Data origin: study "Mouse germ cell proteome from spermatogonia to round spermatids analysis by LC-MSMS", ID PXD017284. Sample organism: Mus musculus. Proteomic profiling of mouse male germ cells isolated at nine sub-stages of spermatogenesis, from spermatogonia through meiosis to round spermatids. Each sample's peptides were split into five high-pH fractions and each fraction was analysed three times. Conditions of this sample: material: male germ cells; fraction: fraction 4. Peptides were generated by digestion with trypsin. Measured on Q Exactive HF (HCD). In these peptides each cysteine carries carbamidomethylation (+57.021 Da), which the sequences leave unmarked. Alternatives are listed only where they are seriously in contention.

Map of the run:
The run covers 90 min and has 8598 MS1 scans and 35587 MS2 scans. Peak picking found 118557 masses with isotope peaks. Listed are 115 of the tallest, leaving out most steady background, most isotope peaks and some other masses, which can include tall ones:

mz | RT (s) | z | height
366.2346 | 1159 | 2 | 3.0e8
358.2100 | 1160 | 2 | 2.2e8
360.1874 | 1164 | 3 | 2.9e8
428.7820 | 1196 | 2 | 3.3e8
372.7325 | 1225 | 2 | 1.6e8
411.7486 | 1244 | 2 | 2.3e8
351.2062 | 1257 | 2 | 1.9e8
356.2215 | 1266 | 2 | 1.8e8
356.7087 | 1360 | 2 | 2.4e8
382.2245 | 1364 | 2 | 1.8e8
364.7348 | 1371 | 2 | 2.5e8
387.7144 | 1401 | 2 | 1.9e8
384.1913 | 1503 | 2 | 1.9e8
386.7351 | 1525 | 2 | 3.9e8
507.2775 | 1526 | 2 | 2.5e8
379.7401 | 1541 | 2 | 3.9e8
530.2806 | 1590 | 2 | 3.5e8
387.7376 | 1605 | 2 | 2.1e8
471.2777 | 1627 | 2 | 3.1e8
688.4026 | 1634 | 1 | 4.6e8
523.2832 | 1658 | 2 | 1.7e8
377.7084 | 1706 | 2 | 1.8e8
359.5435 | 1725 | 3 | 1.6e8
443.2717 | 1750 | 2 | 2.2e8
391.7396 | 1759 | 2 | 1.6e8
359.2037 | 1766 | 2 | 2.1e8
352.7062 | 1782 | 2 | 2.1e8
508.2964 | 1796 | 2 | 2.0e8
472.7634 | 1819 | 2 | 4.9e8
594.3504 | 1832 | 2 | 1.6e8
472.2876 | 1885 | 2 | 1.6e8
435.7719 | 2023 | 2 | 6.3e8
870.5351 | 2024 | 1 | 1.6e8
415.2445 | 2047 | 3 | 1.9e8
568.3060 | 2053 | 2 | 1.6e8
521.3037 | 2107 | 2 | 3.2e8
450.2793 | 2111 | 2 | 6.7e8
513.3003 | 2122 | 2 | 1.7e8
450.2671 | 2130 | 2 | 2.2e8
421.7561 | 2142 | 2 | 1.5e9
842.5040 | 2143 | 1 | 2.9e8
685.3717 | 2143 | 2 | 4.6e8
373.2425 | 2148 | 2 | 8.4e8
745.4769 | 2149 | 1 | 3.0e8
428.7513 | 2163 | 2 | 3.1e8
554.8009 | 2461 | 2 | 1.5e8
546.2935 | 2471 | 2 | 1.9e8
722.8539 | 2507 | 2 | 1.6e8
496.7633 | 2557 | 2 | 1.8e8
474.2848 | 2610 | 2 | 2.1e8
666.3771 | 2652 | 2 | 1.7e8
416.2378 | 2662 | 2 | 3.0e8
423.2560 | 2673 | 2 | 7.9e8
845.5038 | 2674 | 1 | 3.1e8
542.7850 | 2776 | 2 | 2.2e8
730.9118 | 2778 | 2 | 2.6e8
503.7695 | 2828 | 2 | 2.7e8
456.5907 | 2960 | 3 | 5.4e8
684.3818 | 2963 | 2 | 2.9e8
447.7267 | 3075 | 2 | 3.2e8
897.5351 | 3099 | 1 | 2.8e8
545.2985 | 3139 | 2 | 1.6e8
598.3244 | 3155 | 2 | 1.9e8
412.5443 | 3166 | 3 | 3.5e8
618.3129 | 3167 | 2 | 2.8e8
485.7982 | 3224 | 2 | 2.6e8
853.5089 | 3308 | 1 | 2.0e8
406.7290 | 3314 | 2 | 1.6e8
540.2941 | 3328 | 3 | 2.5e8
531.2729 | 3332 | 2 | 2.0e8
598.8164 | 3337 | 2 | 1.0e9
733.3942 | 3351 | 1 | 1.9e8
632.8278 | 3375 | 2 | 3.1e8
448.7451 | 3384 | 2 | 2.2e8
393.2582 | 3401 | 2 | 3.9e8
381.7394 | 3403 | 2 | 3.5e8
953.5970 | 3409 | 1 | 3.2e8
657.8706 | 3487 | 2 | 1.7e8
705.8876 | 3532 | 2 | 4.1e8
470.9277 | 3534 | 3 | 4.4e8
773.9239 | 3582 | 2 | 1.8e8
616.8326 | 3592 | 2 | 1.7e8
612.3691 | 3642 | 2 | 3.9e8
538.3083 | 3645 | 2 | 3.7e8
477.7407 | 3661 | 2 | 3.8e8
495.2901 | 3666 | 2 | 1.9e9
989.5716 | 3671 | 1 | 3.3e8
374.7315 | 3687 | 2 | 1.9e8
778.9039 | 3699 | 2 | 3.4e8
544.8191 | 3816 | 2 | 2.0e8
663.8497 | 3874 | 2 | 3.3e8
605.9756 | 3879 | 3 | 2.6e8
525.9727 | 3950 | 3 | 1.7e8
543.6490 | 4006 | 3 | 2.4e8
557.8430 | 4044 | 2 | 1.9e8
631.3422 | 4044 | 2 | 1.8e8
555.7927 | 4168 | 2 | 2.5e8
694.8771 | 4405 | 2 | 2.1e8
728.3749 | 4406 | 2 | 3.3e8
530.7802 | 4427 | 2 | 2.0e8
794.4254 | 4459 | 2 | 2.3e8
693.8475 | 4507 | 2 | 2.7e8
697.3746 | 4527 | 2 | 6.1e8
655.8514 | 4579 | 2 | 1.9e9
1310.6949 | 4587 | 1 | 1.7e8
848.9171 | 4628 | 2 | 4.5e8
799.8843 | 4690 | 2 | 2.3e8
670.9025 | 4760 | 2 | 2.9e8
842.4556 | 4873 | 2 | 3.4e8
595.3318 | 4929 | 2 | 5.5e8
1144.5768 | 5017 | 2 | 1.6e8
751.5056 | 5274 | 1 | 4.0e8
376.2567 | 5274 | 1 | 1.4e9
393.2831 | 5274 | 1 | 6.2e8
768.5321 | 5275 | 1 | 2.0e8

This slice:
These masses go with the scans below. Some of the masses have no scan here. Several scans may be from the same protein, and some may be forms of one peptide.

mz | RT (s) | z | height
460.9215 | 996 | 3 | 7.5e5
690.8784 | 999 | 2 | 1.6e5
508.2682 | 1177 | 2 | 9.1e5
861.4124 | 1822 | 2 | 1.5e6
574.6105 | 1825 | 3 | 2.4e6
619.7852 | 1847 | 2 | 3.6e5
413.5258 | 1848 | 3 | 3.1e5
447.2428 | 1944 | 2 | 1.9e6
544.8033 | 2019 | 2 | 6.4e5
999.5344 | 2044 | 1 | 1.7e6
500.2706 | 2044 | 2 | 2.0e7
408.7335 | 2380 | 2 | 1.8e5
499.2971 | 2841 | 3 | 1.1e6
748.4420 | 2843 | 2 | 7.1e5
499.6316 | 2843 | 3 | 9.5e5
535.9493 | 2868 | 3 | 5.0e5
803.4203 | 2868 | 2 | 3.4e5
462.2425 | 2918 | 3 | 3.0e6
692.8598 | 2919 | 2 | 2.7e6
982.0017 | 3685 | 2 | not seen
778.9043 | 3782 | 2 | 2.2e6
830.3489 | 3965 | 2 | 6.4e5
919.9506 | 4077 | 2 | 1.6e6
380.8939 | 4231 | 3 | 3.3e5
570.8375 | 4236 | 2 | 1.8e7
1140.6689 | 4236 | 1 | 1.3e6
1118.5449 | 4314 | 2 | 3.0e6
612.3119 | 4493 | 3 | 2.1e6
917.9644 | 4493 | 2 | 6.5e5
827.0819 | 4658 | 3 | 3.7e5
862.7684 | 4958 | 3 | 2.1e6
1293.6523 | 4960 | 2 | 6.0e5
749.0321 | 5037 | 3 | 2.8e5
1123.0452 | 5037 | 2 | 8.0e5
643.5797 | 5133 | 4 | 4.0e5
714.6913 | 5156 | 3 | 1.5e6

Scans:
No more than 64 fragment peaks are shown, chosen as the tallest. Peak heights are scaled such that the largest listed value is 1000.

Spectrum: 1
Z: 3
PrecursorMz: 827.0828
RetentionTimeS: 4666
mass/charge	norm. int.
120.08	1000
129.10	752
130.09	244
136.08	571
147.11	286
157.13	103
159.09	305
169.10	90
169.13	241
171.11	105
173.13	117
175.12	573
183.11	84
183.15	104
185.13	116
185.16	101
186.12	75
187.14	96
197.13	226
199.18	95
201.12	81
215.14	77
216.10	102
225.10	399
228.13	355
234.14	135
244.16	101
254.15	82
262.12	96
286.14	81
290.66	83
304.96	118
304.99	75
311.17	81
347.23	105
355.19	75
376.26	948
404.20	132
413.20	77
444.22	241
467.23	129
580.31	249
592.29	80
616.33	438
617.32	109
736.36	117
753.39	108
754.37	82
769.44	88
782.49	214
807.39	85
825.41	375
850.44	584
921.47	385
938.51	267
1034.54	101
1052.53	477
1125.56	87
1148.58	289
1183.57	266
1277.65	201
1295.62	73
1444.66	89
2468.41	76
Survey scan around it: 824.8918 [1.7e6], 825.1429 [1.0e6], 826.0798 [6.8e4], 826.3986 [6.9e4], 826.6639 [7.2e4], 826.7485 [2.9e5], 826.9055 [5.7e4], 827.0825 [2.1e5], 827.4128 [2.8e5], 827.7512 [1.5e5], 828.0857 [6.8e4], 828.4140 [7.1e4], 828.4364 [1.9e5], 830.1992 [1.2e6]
Fragment assignments: nothing assigned
Top hit: no reliable match

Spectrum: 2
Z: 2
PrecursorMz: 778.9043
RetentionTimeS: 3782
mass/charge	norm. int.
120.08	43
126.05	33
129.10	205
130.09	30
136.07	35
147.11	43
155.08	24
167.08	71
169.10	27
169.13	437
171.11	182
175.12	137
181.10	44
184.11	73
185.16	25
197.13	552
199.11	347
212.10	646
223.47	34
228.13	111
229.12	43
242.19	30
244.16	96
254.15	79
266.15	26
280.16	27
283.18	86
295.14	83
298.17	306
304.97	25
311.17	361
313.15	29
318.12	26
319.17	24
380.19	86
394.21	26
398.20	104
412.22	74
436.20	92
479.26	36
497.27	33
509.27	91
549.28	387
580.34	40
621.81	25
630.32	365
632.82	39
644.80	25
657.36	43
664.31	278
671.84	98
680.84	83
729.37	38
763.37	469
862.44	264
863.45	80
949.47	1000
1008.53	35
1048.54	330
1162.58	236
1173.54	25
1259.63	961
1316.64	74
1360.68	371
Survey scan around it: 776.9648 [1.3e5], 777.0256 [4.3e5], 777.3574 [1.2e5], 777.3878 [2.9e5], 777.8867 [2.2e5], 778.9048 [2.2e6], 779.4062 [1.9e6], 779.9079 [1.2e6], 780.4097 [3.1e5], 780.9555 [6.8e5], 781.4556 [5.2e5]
Fragment assignments: y1 +R at 175.12, y3 +TC at 436.20, y4 +L at 549.28, y5 +D at 664.31, y6 +V at 763.37, y7 +V at 862.44, y8 +S at 949.47, y9 +V at 1048.54, y10 +N at 1162.58, y11 +P at 1259.63, y11^2 at 630.32, y12 +T at 1360.68, y12^2 at 680.84, y13^2 +P at 729.37, b2 +VP at 197.13, b3 +T at 298.17, b5 +PN at 509.27, b10 at 1008.53, y2-17 at 318.12, y11-17^2 at 621.81, y12-18^2 at 671.84, b3-18 at 280.16, a2 at 169.13, internal PT-28 at 171.11, internal PT-18 at 181.10, internal PN-28 at 184.11, internal PT at 199.11, internal PN at 212.10, internal DL at 229.12, internal TPN-18 at 295.14, internal PNV at 311.17, internal TPN at 313.15, internal PNVS at 398.20, internal TPNV at 412.22, internal PNVSV at 497.27
Top hit: VPTPNVSVVDLTCR (prob. 99%)

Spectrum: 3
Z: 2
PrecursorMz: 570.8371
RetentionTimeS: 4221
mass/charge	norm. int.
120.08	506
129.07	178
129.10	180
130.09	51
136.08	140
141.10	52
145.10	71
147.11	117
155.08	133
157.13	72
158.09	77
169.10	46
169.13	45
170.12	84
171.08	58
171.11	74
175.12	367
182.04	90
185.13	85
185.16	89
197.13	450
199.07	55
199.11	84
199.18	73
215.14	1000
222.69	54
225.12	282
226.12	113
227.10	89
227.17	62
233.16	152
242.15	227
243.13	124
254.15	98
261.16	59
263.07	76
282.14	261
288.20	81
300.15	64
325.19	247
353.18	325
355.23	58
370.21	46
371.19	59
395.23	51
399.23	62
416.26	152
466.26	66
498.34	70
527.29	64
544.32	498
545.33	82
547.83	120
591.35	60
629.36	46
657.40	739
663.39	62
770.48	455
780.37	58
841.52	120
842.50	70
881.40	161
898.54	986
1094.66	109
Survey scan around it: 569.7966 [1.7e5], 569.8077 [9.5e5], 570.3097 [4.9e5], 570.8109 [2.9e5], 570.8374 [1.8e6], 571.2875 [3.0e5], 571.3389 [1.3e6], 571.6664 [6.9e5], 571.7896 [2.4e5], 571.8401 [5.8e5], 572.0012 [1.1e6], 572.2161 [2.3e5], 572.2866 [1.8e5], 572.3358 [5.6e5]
Fragment assignments: y1 +R at 175.12, y2 +L at 288.20, y3 +Q at 416.26, y4 +Q at 544.32, y5 +L at 657.40, y6 +L at 770.48, y7 +A at 841.52, y8 +G at 898.54, b2 +EI at 243.13, b3 +G at 300.15, b4 +A at 371.19, y1-17 at 158.09, y3-17 at 399.23, y4-17 at 527.29, b2-18 at 225.12, b3-18 at 282.14, b4-18 at 353.18, b5-18 at 466.26, a2 at 215.14, internal GA at 129.07, internal AL-28 at 157.13, internal IG at 171.11, internal AL at 185.13, internal LL-28 at 199.18, internal LL at 227.17, internal LQ at 242.15, internal LLQ at 355.23, internal LQQ at 370.21
Top hit: EIGALLQQLR (prob. 99%)

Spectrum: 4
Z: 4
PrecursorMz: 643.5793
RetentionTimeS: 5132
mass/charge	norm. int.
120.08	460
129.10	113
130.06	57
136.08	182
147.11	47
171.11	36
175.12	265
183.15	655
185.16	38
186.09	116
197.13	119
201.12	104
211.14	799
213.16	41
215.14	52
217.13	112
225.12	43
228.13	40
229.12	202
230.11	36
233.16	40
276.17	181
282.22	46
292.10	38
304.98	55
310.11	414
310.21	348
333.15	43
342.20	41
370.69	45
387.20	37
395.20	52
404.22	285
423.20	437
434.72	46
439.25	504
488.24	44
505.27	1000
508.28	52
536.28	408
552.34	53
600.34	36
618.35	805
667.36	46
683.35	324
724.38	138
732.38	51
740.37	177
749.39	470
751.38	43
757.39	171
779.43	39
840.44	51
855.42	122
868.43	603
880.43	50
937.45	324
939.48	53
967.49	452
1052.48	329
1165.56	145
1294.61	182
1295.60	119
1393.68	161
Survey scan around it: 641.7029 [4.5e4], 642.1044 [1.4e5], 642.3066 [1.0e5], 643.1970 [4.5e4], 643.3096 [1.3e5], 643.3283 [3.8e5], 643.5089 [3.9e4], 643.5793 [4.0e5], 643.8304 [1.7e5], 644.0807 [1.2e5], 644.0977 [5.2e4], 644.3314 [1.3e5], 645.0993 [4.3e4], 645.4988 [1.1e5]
Fragment assignments: y1 +R at 175.12, y2 +T at 276.17, y3 +Q at 404.22, y4 +T at 505.27, y5 +L at 618.35, y6 +M at 749.39, y7 +M at 880.43, y8 +G at 937.45, y9 +D at 1052.48, y10 +I at 1165.56, y11 +E at 1294.61, y12 +V at 1393.68, b3 +DGH at 310.11, b4 +L at 423.20, b5 +L at 536.28, b6 +F at 683.35, b7 +G at 740.37, b7^2 at 370.69, b8 +Q at 868.43, b8^2 at 434.72, b9 +V at 967.49, y3-17 at 387.20, y4-17 at 488.24, y5-18 at 600.34, b3-18 at 292.10, a4 at 395.20, a5 at 508.28, a8 at 840.44, internal PL-28 at 183.15, internal LV-28 at 185.16, internal GQ at 186.09, internal VP at 197.13, internal VE-28 at 201.12, internal PL at 211.14, internal LV at 213.16, internal LT at 215.14, internal QV at 228.13, internal VE at 229.12, internal TQ at 230.11, internal VPL at 310.21, internal FGQ at 333.15, internal LVE at 342.20, internal PLVE at 439.25, internal PLVEI at 552.34, internal PLVEID at 667.36, Imm-F at 120.08
Top hit: DGHLLFGQVPLVEIDGMMLTQTR selected as M+1 (prob. 99%)

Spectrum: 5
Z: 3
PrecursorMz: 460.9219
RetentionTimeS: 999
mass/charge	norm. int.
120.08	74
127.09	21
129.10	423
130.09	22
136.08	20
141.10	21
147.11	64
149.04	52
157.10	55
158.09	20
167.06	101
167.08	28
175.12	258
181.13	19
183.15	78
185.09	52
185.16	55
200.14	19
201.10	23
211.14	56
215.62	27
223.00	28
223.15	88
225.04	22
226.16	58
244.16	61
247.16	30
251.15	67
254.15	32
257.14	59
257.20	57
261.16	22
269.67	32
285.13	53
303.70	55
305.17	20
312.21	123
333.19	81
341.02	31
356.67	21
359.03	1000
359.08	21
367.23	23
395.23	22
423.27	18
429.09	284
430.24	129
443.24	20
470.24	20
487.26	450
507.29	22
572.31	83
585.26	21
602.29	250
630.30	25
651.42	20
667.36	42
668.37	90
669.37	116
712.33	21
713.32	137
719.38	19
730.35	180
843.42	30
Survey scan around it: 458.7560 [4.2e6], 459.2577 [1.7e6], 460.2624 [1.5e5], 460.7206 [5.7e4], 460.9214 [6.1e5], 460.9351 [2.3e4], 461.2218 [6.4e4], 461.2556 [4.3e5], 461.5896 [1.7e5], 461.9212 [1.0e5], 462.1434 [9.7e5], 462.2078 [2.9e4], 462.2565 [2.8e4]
Fragment assignments: y1 +R at 175.12, y3 +SA at 333.19, y4 +P at 430.24, y4^2 at 215.62, y5 +G at 487.26, y6 +D at 602.29, y7 +Q at 730.35, y8 +L at 843.42, b2 +KK at 257.20, b2^2 at 129.10, b5^2 +PSP at 269.67, b6 +L at 651.42, y1-17 at 158.09, y5-17 at 470.24, y6-17 at 585.26, y7-18 at 712.33, y7-17 at 713.32, y7-18^2 at 356.67, b4-18 at 423.27, b5-17^2 at 261.16, internal PS-28 at 157.10, internal PS-18 at 167.08, internal PL-28 at 183.15, internal PS at 185.09, internal PL at 211.14, internal KP at 226.16, internal PSPL at 395.23
Top hit: KKPSPLQDGPSAR (prob. 99%)

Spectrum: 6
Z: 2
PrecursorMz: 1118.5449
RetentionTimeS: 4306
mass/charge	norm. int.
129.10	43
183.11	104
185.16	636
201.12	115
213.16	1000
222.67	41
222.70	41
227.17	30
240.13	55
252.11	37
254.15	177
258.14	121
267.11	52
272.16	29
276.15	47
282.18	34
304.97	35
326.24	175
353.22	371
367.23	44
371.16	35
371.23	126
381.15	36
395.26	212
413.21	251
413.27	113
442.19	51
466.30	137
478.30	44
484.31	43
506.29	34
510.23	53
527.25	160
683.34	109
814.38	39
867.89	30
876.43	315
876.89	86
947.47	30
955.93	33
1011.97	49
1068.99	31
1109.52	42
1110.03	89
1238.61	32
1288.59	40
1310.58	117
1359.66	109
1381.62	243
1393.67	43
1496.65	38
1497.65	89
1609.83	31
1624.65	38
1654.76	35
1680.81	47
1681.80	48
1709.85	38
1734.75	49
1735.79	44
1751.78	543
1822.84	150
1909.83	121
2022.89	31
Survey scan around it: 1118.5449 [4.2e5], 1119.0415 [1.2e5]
Fragment assignments: y2 +EK at 276.15, y13 at 1497.65, y16^2 +PSA at 876.89, y18^2 +SA at 955.93, b2 +VI at 213.16, b3 +I at 326.24, b4 +S at 413.27, b5 +A at 484.31, y1-18 at 129.10, y2-18 at 258.14, y16-18 at 1734.75, y16-18^2 at 867.89, b4-18 at 395.26, b5-18 at 466.30, a2 at 185.16, p-18^2 at 1109.52, p-17^2 at 1110.03, internal ISA-18 at 254.15, internal ISA at 272.16, internal PSAD at 371.16, internal PSADA at 442.19
Top hit: VIISAPSADAPM(ox)FVM(ox)GVNQEK (prob. 65%)

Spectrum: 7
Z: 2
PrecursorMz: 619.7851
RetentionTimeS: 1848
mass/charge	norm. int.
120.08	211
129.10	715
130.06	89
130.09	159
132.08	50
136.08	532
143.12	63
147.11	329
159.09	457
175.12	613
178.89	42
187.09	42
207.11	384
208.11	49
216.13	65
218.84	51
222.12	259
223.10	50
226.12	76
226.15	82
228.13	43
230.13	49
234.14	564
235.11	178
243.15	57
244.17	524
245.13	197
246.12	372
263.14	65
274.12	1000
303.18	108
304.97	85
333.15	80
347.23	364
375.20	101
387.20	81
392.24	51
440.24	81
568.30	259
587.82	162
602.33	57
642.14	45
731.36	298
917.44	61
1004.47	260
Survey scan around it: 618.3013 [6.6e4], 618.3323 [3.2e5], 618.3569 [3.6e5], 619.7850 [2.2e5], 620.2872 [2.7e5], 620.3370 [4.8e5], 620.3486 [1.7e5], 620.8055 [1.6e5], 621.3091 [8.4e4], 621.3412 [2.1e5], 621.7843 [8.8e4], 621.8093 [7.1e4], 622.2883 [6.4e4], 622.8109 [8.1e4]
Fragment assignments: y1 +R at 175.12, y2 +Q at 303.18, y3 +H at 440.24, y4 +Q at 568.30, y5 +Y at 731.36, y6 +W at 917.44, y7 +S at 1004.47, b2 +AY at 235.11, a2 at 207.11, Imm-Y at 136.08, Imm-W at 159.09
Top hit: AYSWYQHQR (prob. 99%)

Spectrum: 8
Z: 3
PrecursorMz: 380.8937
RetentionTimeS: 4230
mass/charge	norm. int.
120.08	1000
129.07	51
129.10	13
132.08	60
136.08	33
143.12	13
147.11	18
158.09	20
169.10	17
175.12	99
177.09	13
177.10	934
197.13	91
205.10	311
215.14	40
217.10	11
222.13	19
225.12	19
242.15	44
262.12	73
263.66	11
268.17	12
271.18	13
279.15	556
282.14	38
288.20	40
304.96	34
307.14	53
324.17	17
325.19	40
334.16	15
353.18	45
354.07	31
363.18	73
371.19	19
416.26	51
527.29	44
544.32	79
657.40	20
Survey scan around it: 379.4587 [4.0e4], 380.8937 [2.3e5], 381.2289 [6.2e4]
The same neutral mass as scan 3, at another charge and at about the same time. Shared peaks include that scan's b4, y1, y2, y3, y4 and y5.
Fragment assignments: y1 +R at 175.12, y2 +L at 288.20, y3 +Q at 416.26, y4 +Q at 544.32, y5 +L at 657.40, b4 at 371.19, y1-17 at 158.09, y2-17 at 271.18, y4-17 at 527.29, b2-18 at 225.12, b3-18 at 282.14, b4-18 at 353.18, a2 at 215.14
Top hit: EIGALLQQLR (prob. 90%)

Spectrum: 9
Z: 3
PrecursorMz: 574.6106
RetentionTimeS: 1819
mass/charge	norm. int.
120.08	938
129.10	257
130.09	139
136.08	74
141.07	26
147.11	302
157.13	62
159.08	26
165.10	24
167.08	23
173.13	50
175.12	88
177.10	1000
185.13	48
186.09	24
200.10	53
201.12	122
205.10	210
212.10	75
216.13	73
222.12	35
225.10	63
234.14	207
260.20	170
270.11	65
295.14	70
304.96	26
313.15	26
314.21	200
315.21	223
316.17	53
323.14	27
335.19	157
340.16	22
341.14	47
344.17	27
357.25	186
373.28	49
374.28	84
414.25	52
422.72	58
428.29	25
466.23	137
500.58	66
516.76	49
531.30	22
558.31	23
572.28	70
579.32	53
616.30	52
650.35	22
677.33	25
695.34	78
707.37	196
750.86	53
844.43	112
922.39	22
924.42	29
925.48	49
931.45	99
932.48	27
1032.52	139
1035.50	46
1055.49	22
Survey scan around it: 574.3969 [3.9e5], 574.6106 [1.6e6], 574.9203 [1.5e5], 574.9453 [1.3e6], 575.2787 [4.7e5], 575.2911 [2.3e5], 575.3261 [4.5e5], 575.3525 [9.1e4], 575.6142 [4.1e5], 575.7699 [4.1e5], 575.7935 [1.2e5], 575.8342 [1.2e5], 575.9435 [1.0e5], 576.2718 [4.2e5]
Fragment assignments: y1 +K at 147.11, y2 +S at 234.14, y3 +T at 335.19, y4 +M at 466.23, y5 +L at 579.32, y6 +A at 650.35, y7 +G at 707.37, y8 +H at 844.43, y8^2 at 422.72, y9 +S at 931.45, y10 +T at 1032.52, y10^2 at 516.76, y12^2 +AQ at 616.30, y14^2 +GT at 695.34, b2 +GF at 205.10, y1-18 at 129.10, y1-17 at 130.09, y2-18 at 216.13, y11-17^2 at 572.28, y15-17^2 at 750.86, a2 at 177.10, internal GT-18 at 141.07, internal AL-28 at 157.13, internal GT at 159.08, internal AL at 185.13, internal QG at 186.09, internal AQ at 200.10, internal SH at 225.10, internal ALM at 316.17, Imm-F at 120.08
Top hit: GFQGTAQTSHGALMTSK (prob. 99%)

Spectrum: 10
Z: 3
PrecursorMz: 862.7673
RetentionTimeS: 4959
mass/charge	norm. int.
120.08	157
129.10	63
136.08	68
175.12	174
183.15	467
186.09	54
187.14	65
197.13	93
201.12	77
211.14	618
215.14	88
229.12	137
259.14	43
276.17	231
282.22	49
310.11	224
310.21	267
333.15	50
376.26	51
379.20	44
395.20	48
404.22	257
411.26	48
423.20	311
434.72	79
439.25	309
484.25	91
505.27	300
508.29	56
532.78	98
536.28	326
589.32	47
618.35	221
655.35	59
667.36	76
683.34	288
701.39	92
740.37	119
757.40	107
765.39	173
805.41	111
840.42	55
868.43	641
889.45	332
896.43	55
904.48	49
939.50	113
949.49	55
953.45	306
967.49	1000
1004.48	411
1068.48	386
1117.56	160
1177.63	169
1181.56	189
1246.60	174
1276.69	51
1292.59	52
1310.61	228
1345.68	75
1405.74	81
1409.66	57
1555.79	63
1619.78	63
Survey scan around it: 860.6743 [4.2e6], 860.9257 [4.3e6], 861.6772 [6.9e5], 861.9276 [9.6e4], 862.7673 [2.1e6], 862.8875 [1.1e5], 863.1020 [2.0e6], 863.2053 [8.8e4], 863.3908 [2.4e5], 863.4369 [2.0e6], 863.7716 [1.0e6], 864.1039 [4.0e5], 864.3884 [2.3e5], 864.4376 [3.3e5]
Fragment assignments: y1 +R at 175.12, y2 +T at 276.17, y3 +Q at 404.22, y4 +T at 505.27, y5 +L at 618.35, y6 +M(ox) at 765.39, y7 +M at 896.43, y8 +G at 953.45, y9 +D at 1068.48, y10 +I at 1181.56, y11 +E at 1310.61, y12 +V at 1409.66, b3 +DGH at 310.11, b4 +L at 423.20, b5 +L at 536.28, b6 +F at 683.34, b7 +G at 740.37, b8 +Q at 868.43, b8^2 at 434.72, b9 +V at 967.49, b9^2 at 484.25, b10^2 +P at 532.78, b11 +L at 1177.63, b11^2 at 589.32, b13 +VE at 1405.74, y2-17 at 259.14, y6-64 at 701.39, y8-64 at 889.45, y9-64 at 1004.48, y10-64 at 1117.56, y11-64 at 1246.60, y11-18 at 1292.59, y12-64 at 1345.68, b9-18 at 949.49, a4 at 395.20, a5 at 508.29, a6 at 655.35, a9 at 939.50, internal PL-28 at 183.15, internal GQ at 186.09, internal LT-28 at 187.14, internal VP at 197.13, internal VE-28 at 201.12, internal PL at 211.14, internal LT at 215.14, internal VE at 229.12, internal VPL at 310.21, internal FGQ at 333.15, internal PLVE at 439.25, internal PLVEID at 667.36, Imm-F at 120.08
Top hit: DGHLLFGQVPLVEIDGMM(ox)LTQTR (prob. 95%)

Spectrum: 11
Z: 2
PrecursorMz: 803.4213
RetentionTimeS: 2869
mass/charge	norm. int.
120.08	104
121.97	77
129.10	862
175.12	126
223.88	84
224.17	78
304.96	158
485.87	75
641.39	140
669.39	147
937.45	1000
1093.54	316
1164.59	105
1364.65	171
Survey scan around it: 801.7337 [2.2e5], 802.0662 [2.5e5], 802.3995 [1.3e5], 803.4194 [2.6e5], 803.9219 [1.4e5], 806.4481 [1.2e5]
Fragment assignments: y1 +R at 175.12, y8 at 937.45, y10 +GV at 1093.54, y13 +EAA at 1364.65, b7 at 669.39, b2-18 at 224.17, a7 at 641.39, Imm-F at 120.08
Top hit: KIEAAGVPTTGQFMR (prob. 90%)

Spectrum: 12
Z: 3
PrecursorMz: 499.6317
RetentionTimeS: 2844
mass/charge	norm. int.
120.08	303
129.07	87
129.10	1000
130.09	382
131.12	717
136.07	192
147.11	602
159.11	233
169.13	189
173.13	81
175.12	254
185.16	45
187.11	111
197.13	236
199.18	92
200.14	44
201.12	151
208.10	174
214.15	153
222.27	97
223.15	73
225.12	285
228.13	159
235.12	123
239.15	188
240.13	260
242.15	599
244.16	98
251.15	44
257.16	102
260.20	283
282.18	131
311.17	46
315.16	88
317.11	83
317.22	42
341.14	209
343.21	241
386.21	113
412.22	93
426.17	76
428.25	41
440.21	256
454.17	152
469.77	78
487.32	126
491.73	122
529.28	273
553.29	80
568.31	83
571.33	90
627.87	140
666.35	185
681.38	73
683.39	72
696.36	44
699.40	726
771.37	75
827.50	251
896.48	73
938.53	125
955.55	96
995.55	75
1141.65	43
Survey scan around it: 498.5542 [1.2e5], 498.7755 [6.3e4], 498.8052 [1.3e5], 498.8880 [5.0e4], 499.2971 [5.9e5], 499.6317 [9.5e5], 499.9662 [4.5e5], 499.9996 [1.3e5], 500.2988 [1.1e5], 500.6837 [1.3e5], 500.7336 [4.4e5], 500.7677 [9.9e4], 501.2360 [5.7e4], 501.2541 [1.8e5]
Fragment assignments: y1 +K at 147.11, y2 +I at 260.20, y4 +QV at 487.32, y4^2 at 244.16, y6 +PD at 699.40, y7 +K at 827.50, y8 +Q at 955.55, y10 +SV at 1141.65, y10^2 at 571.33, y11^2 +L at 627.87, b2 +LQ at 242.15, y1-18 at 129.10, y1-17 at 130.09, y6-18 at 681.38, y8-17 at 938.53, y8-17^2 at 469.77, y12-17^2 at 683.39, b2-17 at 225.12, a2 at 214.15, internal SVQ at 315.16, internal PDQ at 341.14, internal QLSV at 428.25, internal PDQV at 440.21
Top hit: LQLSVQKPDQVIK selected as M+1 (prob. 99%)

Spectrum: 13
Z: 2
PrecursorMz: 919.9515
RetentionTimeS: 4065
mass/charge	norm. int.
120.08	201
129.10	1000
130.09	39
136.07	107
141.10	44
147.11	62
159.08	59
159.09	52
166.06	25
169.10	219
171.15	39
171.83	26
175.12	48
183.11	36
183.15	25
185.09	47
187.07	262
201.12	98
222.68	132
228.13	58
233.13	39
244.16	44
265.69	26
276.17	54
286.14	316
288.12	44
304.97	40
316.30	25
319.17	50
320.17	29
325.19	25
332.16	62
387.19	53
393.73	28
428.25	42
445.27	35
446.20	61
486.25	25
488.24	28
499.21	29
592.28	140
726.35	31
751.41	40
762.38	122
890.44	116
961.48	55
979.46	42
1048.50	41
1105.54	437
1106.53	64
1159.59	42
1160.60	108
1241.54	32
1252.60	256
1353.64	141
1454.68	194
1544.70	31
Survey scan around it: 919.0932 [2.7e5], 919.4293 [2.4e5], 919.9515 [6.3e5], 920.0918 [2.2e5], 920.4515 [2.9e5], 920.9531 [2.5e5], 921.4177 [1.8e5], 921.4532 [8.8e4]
Fragment assignments: y1 +R at 175.12, y3 +SG at 319.17, y5 +SW at 592.28, y7 +GL at 762.38, y8 +Q at 890.44, y9 +A at 961.48, y10 +S at 1048.50, y11 +G at 1105.54, y12 +F at 1252.60, y13 +T at 1353.64, y14 +T at 1454.68, b2 +GE at 187.07, b3 +V at 286.14, b5 +VT at 486.25, a2 at 159.08, internal VT-18 at 183.11, internal VT at 201.12, Imm-F at 120.08, Imm-W at 159.09
Top hit: GEVVTTFGSAQGLSWSGR (prob. 99%)

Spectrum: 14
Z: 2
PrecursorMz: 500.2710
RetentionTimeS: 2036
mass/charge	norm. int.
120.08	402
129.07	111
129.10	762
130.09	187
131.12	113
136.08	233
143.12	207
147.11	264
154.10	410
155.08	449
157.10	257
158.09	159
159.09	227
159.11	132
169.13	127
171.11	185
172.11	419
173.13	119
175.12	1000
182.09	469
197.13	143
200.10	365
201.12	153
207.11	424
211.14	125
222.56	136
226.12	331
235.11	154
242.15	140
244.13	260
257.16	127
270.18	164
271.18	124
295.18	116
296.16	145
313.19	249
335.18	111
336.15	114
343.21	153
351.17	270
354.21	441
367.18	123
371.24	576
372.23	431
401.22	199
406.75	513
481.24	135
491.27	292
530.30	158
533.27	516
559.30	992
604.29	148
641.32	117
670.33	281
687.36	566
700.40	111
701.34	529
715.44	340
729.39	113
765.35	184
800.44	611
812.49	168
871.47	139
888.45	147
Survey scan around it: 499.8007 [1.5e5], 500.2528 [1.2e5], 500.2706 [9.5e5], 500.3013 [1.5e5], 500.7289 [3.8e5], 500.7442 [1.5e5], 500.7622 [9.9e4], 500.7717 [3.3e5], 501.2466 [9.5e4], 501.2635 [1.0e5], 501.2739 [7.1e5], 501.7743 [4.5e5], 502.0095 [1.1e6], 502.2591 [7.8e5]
Fragment assignments: y1 +R at 175.12, y3 +PV at 371.24, y5 +GM at 559.30, y6 +Q at 687.36, y7 +L at 800.44, y8 +A at 871.47, b2 +QA at 200.10, b3 +L at 313.19, y1-17 at 158.09, y3-17 at 354.21, y6-17 at 670.33, b2-18 at 182.09, b3-18 at 295.18, b3-17 at 296.16, b5-17 at 481.24, a2 at 172.11, p-18^2 at 491.27
Top hit: QALQGMPVR (prob. 99%)

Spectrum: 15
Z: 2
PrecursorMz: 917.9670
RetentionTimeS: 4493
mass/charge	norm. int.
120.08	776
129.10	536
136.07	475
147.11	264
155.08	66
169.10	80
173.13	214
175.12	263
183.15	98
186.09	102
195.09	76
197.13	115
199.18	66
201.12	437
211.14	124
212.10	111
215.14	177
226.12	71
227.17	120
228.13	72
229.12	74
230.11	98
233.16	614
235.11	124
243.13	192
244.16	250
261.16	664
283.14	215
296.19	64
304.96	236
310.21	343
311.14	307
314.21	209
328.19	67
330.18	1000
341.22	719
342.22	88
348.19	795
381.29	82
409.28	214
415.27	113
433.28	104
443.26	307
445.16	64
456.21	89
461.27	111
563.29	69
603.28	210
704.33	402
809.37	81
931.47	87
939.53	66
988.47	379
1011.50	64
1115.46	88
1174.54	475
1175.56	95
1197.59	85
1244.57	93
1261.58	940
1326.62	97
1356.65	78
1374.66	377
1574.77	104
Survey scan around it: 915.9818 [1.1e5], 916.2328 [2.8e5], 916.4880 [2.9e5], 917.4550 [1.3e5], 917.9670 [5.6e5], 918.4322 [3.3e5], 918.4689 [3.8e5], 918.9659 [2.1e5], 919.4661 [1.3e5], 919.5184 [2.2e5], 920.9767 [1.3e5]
Fragment assignments: y1 +K at 147.11, y4 +N(deam)GH at 456.21, y5 +F at 603.28, y6 +T at 704.33, y8 +NI at 931.47, y9 +G at 988.47, y11 +GE at 1174.54, y12 +S at 1261.58, y13 +L at 1374.66, y15 +SL at 1574.77, b2 +IF at 261.16, b3 +S at 348.19, b4 +L at 461.27, y1-18 at 129.10, y13-18 at 1356.65, b3-18 at 330.18, b4-18 at 443.26, a2 at 233.16, a4 at 433.28, internal SL-28 at 173.13, internal GH at 195.09, internal IT-18 at 197.13, internal LL-28 at 199.18, internal SL at 201.12, internal IT at 215.14, internal LL at 227.17, internal NI at 228.13, internal FS at 235.11, internal SLL-18 at 296.19, internal SLL at 314.21, Imm-F at 120.08
Top hit: IFSLLSGEGNITFN(deam)GHK (prob. 90%)

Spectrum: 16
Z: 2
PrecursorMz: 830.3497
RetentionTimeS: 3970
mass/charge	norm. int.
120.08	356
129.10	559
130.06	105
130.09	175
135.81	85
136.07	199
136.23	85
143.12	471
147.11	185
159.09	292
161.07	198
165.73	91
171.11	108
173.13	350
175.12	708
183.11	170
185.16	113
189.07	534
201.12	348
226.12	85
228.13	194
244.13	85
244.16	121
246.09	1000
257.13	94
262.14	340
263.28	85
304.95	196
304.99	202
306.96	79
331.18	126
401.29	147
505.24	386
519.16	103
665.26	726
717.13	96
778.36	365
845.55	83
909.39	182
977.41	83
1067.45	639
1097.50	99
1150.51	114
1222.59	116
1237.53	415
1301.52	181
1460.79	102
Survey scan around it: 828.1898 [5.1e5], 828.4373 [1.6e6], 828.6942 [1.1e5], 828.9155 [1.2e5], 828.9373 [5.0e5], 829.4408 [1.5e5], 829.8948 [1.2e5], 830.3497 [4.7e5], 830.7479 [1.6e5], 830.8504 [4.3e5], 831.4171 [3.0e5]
Fragment assignments: y1 +K at 147.11, y2 +D at 262.14, y4 +GW at 505.24, y5 +C at 665.26, y6 +I at 778.36, y7 +M at 909.39, y9 +GT at 1067.45, y11 +SM(ox) at 1301.52, b2 +GM at 189.07, b3 +G at 246.09, y1-18 at 129.10, y1-17 at 130.09, y2-18 at 244.13, y11-64 at 1237.53, a2 at 161.07, internal GL-28 at 143.12, internal GL at 171.11, internal LS-28 at 173.13, internal LS-18 at 183.11, internal LS at 201.12, internal CGWD at 519.16, Imm-W at 159.09
Top hit: GMGLSM(ox)GTMICGWDK (prob. 99%)

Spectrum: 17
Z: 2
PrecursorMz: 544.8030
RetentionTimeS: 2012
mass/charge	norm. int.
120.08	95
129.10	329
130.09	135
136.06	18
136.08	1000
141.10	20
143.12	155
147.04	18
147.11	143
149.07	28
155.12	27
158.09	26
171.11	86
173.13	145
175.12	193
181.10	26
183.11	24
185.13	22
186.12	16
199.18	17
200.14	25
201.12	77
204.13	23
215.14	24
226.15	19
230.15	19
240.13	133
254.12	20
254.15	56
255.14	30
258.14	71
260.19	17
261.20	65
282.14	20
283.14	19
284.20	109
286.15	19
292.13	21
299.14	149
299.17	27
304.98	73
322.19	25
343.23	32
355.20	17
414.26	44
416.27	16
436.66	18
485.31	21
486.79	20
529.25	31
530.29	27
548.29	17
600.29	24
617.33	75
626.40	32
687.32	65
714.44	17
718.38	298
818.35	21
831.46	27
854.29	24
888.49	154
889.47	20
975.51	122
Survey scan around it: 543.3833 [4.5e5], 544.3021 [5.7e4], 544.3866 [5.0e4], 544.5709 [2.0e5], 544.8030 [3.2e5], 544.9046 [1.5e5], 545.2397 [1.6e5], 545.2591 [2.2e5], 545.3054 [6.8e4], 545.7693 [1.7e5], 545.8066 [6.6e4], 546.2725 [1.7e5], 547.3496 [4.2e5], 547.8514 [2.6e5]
Fragment assignments: y1 +R at 175.12, y4 +NIQ at 530.29, y5 +S at 617.33, y6 +T at 718.38, y7 +I at 831.46, y8 +G at 888.49, y9 +S at 975.51, b2 +LS at 201.12, b3 +G at 258.14, y1-17 at 158.09, y2-17 at 286.15, b2-18 at 183.11, b3-18 at 240.13, a2 at 173.13, a3 at 230.15
Top hit: LSGITSNIQR (prob. 99%)

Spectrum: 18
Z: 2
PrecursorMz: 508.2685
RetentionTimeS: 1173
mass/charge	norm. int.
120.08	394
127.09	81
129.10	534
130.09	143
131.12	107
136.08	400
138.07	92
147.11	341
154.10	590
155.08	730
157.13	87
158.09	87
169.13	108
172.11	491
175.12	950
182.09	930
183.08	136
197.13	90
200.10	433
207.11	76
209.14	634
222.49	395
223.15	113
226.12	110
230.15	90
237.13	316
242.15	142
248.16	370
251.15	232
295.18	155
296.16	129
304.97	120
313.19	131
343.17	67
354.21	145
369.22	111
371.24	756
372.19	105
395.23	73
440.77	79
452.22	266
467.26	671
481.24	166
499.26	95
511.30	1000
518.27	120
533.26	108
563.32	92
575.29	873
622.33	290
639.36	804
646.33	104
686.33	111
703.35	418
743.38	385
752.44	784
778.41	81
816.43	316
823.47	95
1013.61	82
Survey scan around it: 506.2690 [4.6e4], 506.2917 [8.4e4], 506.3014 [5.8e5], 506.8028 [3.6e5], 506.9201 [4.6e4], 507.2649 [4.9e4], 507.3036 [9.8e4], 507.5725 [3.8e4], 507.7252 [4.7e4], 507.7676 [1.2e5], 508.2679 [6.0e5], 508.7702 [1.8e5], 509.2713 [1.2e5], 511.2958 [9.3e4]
Relative to scan 14, the neutral mass is about 16.00 Da heavier. Recurring here: that scan's b2, b3, y1 and y3. Moved by the same mass: scan 14's y5 to 575.29, y6 to 703.35, y7 to 816.43.
Fragment assignments: y1 +R at 175.12, y3 +PV at 371.24, y5 +GM(ox) at 575.29, y6 +Q at 703.35, y7 +L at 816.43, b2 +QA at 200.10, b3 +L at 313.19, y1-17 at 158.09, y3-17 at 354.21, y5-64 at 511.30, y6-64 at 639.36, y6-17 at 686.33, y7-64 at 752.44, y8-64 at 823.47, b2-18 at 182.09, b2-17 at 183.08, b3-18 at 295.18, b3-17 at 296.16, b5-17 at 481.24, a2 at 172.11, p-18^2 at 499.26
Top hit: QALQGM(ox)PVR (prob. 99%)

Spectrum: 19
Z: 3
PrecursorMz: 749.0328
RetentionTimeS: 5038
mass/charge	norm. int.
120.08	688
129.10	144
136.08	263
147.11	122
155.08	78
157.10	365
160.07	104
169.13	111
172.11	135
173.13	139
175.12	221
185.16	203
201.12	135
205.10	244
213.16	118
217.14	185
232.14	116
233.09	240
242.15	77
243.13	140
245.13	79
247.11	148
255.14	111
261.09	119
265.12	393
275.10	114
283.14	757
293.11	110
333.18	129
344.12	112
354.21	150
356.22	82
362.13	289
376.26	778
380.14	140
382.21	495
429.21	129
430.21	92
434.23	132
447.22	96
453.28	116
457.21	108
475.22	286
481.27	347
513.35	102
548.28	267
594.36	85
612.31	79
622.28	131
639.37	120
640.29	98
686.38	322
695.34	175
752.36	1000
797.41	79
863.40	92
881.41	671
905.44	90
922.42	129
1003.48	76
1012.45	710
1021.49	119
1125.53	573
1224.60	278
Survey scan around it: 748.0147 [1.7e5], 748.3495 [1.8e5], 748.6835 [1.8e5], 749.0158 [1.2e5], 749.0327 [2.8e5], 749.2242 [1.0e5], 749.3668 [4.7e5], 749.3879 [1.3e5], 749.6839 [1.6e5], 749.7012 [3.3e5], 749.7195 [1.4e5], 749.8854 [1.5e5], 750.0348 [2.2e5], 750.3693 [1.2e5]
Fragment assignments: y1 +R at 175.12, y2 +G at 232.14, y3 +T at 333.18, y4 +T at 434.23, y5 +N at 548.28, y6 +F at 695.34, y7 +G at 752.36, y8 +E at 881.41, y9 +M at 1012.45, y10 +I at 1125.53, y11 +V at 1224.60, b2 +EY at 293.11, b3 +S at 380.14, b5 +LF at 640.29, b8 +PGQ at 922.42, b9 +V at 1021.49, y8-18 at 863.40, b2-18 at 275.10, b3-18 at 362.13, b4-18 at 475.22, b5-18 at 622.28, b9-18 at 1003.48, a2 at 265.12, internal PG at 155.08, internal SL-28 at 173.13, internal VI-28 at 185.16, internal SL at 201.12, internal VI at 213.16, internal IM-28 at 217.14, internal ME-28 at 233.09, internal IM at 245.13, internal ME at 261.09, internal PGQ at 283.14, internal PGQV at 382.21, internal FPGQ at 430.21, internal PGQVV at 481.27, internal PGQVVI at 594.36, Imm-F at 120.08, Imm-Y at 136.08
Top hit: EYSLFPGQVVIMEGFNTTGR (prob. 99%)

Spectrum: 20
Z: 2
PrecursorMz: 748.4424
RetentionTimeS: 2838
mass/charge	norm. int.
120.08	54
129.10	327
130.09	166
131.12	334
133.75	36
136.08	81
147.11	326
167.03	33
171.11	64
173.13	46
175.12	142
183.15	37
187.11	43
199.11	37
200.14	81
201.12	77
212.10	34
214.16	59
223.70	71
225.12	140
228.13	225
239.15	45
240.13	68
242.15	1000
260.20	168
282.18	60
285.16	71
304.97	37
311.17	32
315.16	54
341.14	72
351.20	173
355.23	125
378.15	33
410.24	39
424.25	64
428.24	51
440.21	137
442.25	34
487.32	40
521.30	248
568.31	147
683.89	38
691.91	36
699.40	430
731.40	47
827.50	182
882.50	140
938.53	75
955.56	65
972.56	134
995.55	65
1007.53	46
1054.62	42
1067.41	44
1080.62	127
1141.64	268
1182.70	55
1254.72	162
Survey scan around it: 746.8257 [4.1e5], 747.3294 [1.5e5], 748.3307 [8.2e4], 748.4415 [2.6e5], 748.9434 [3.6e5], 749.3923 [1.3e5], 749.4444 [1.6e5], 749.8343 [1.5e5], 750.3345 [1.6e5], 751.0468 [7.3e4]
Fragment assignments: y1 +K at 147.11, y2 +I at 260.20, y4 +QV at 487.32, y6 +PD at 699.40, y7 +K at 827.50, y8 +Q at 955.56, y9 +V at 1054.62, y10 +S at 1141.64, y11 +L at 1254.72, y12^2 +Q at 691.91, b2 +LQ at 242.15, b3 +L at 355.23, y1-18 at 129.10, y1-17 at 130.09, y8-17 at 938.53, b2-17 at 225.12, b4-18 at 424.25, a2 at 214.16, internal LS-28 at 173.13, internal SV at 187.11, internal VQ-28 at 200.14, internal LS at 201.12, internal VQ at 228.13, internal SVQ at 315.16, internal PDQ at 341.14, internal PDQV at 440.21
Top hit: LQLSVQKPDQVIK (prob. 99%)

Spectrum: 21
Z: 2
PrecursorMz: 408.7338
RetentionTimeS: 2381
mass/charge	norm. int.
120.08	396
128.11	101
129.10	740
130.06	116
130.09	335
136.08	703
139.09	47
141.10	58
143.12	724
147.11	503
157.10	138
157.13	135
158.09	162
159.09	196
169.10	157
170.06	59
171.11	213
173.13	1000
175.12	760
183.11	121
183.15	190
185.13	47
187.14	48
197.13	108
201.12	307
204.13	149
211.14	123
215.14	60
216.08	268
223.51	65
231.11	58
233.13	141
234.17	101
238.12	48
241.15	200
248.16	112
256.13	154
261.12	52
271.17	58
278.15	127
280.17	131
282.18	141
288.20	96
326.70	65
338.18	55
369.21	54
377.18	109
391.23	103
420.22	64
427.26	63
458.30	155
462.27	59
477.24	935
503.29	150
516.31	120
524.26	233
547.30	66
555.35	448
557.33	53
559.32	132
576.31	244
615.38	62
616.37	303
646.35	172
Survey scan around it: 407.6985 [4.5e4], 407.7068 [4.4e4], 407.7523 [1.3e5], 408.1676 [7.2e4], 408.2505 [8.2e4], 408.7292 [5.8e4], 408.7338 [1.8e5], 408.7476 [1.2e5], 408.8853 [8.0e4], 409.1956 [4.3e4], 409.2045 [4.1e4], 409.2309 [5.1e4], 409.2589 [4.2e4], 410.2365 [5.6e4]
Fragment assignments: y1 +K at 147.11, y2 +M at 278.15, y3 +L at 391.23, y4 +A at 462.27, y5 +P at 559.32, y5^2 at 280.17, y6 +S at 646.35, b2 +GL at 171.11, y1-18 at 129.10, y1-17 at 130.09, y2-17 at 261.12, a2 at 143.12
Top hit: GLSPALMK (prob. 99%)

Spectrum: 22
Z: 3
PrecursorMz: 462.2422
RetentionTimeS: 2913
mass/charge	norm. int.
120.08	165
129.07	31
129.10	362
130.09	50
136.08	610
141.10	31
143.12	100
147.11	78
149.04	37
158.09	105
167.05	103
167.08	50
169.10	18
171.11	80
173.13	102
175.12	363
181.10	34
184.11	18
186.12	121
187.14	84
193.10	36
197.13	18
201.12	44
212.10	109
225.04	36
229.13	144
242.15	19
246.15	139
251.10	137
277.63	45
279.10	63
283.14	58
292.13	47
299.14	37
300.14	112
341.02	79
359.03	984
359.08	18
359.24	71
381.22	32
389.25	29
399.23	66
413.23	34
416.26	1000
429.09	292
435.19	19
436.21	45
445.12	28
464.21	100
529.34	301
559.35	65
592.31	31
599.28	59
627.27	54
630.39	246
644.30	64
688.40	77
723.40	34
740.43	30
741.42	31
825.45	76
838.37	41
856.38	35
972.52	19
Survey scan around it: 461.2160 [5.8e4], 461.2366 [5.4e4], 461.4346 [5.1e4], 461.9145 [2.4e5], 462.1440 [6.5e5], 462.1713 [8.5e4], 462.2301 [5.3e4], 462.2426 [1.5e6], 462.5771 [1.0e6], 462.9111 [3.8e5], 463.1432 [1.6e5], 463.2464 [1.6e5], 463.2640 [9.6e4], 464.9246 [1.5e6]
Fragment assignments: y1 +R at 175.12, y2 +A at 246.15, y3 +L at 359.24, y4 +G at 416.26, y5 +L at 529.34, y6 +T at 630.39, b2 +GK at 186.12, b4 +DY at 464.21, b5 +Y at 627.27, b7 +QT at 856.38, y1-17 at 158.09, y2-17 at 229.13, y4-17 at 399.23, y7-18 at 740.43, y7-17 at 741.42, b2-17 at 169.10, b3-18 at 283.14, b7-18 at 838.37, a4 at 436.21, a5 at 599.28, internal LG-28 at 143.12, internal LG at 171.11, internal GLA at 242.15, internal DY-28 at 251.10, internal DY at 279.10, internal YQ at 292.13, Imm-Y at 136.08
Top hit: GKDYYQTLGLAR (prob. 99%)

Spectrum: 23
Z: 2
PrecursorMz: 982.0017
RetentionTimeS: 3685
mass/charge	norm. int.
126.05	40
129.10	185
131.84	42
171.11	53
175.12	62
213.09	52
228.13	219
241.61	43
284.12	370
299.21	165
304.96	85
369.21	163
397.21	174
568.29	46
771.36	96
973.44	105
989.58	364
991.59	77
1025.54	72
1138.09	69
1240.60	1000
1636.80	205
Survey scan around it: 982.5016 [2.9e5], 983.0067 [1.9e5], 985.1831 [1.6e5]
Fragment assignments: y1 +R at 175.12, y7 at 771.36, y9 +TT at 973.44, y12 +PAV at 1240.60, y16 at 1636.80, b2 +LG at 171.11, b3 +G at 228.13, internal PD at 213.09, internal PDA at 284.12, internal PAVT at 369.21, internal PDAL at 397.21
Top hit: LGGVPDALPAVTTPGPQCGR (prob. 90%)

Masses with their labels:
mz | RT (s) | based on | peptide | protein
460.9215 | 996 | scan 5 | KKPSPLQDGPSAR | Jade2
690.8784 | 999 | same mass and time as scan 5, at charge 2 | KKPSPLQDGPSAR | Jade2
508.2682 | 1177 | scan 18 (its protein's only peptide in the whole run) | QALQGM(ox)PVR | Mta3 (rests on one peptide)
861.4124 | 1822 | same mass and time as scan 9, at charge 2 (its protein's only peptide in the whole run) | GFQGTAQTSHGALMTSK | Tent4b (rests on one peptide)
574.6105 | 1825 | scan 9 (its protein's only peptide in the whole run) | GFQGTAQTSHGALMTSK | Tent4b (rests on one peptide)
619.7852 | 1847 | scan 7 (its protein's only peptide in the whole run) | AYSWYQHQR | Ndst2 (or a close relative) (rests on one peptide)
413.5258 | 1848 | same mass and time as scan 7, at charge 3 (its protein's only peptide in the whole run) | AYSWYQHQR | Ndst2 (or a close relative) (rests on one peptide)
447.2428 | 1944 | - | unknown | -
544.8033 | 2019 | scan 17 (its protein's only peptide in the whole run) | LSGITSNIQR | Arhgap31 (rests on one peptide)
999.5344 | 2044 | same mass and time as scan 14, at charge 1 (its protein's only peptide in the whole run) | QALQGMPVR | Mta3 (rests on one peptide)
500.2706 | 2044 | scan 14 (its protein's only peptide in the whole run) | QALQGMPVR | Mta3 (rests on one peptide)
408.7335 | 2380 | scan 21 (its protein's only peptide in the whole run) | GLSPALMK | Sult5a1 (rests on one peptide)
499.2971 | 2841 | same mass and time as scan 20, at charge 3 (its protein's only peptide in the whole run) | LQLSVQKPDQVIK | Med28 (rests on one peptide)
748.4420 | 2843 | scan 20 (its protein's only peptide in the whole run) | LQLSVQKPDQVIK | Med28 (rests on one peptide)
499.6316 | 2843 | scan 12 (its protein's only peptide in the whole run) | LQLSVQKPDQVIK selected as M+1 | Med28 (rests on one peptide)
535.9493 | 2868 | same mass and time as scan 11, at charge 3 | KIEAAGVPTTGQFMR | Emsy
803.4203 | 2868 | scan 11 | KIEAAGVPTTGQFMR | Emsy
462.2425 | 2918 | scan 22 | GKDYYQTLGLAR | Dnajb1
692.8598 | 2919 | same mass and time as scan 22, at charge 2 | GKDYYQTLGLAR | Dnajb1
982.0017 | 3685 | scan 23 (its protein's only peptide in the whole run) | LGGVPDALPAVTTPGPQCGR | Pdcd2l (rests on one peptide)
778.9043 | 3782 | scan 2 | VPTPNVSVVDLTCR | Gapdh (or a close relative)
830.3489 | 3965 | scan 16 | GMGLSM(ox)GTMICGWDK | Psmb5
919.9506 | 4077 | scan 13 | GEVVTTFGSAQGLSWSGR | Pola2
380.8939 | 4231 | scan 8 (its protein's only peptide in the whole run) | EIGALLQQLR | Trnt1 (rests on one peptide)
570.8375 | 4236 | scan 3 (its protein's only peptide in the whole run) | EIGALLQQLR | Trnt1 (rests on one peptide)
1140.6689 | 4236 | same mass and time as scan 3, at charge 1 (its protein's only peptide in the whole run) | EIGALLQQLR | Trnt1 (rests on one peptide)
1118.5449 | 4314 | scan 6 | VIISAPSADAPM(ox)FVM(ox)GVNQEK (uncertain) | a variant or close relative of Gapdh, if the peptide is right
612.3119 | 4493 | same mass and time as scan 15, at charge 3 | IFSLLSGEGNITFN(deam)GHK | Wdr3
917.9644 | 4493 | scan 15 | IFSLLSGEGNITFN(deam)GHK | Wdr3
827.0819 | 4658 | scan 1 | unknown | -
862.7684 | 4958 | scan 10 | DGHLLFGQVPLVEIDGMM(ox)LTQTR | Gsta4
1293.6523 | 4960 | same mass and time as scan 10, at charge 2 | DGHLLFGQVPLVEIDGMM(ox)LTQTR | Gsta4
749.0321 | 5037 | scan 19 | EYSLFPGQVVIMEGFNTTGR | Pola2
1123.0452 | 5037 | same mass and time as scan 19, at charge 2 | EYSLFPGQVVIMEGFNTTGR | Pola2
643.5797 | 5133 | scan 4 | DGHLLFGQVPLVEIDGMMLTQTR selected as M+1 | Gsta4
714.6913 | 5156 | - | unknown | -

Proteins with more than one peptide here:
- Scans 13 and 19: 2 peptides of DNA polymerase alpha subunit B (Pola2, P33611). These scans cover residues 168-185 and 293-312 of its 600 residues.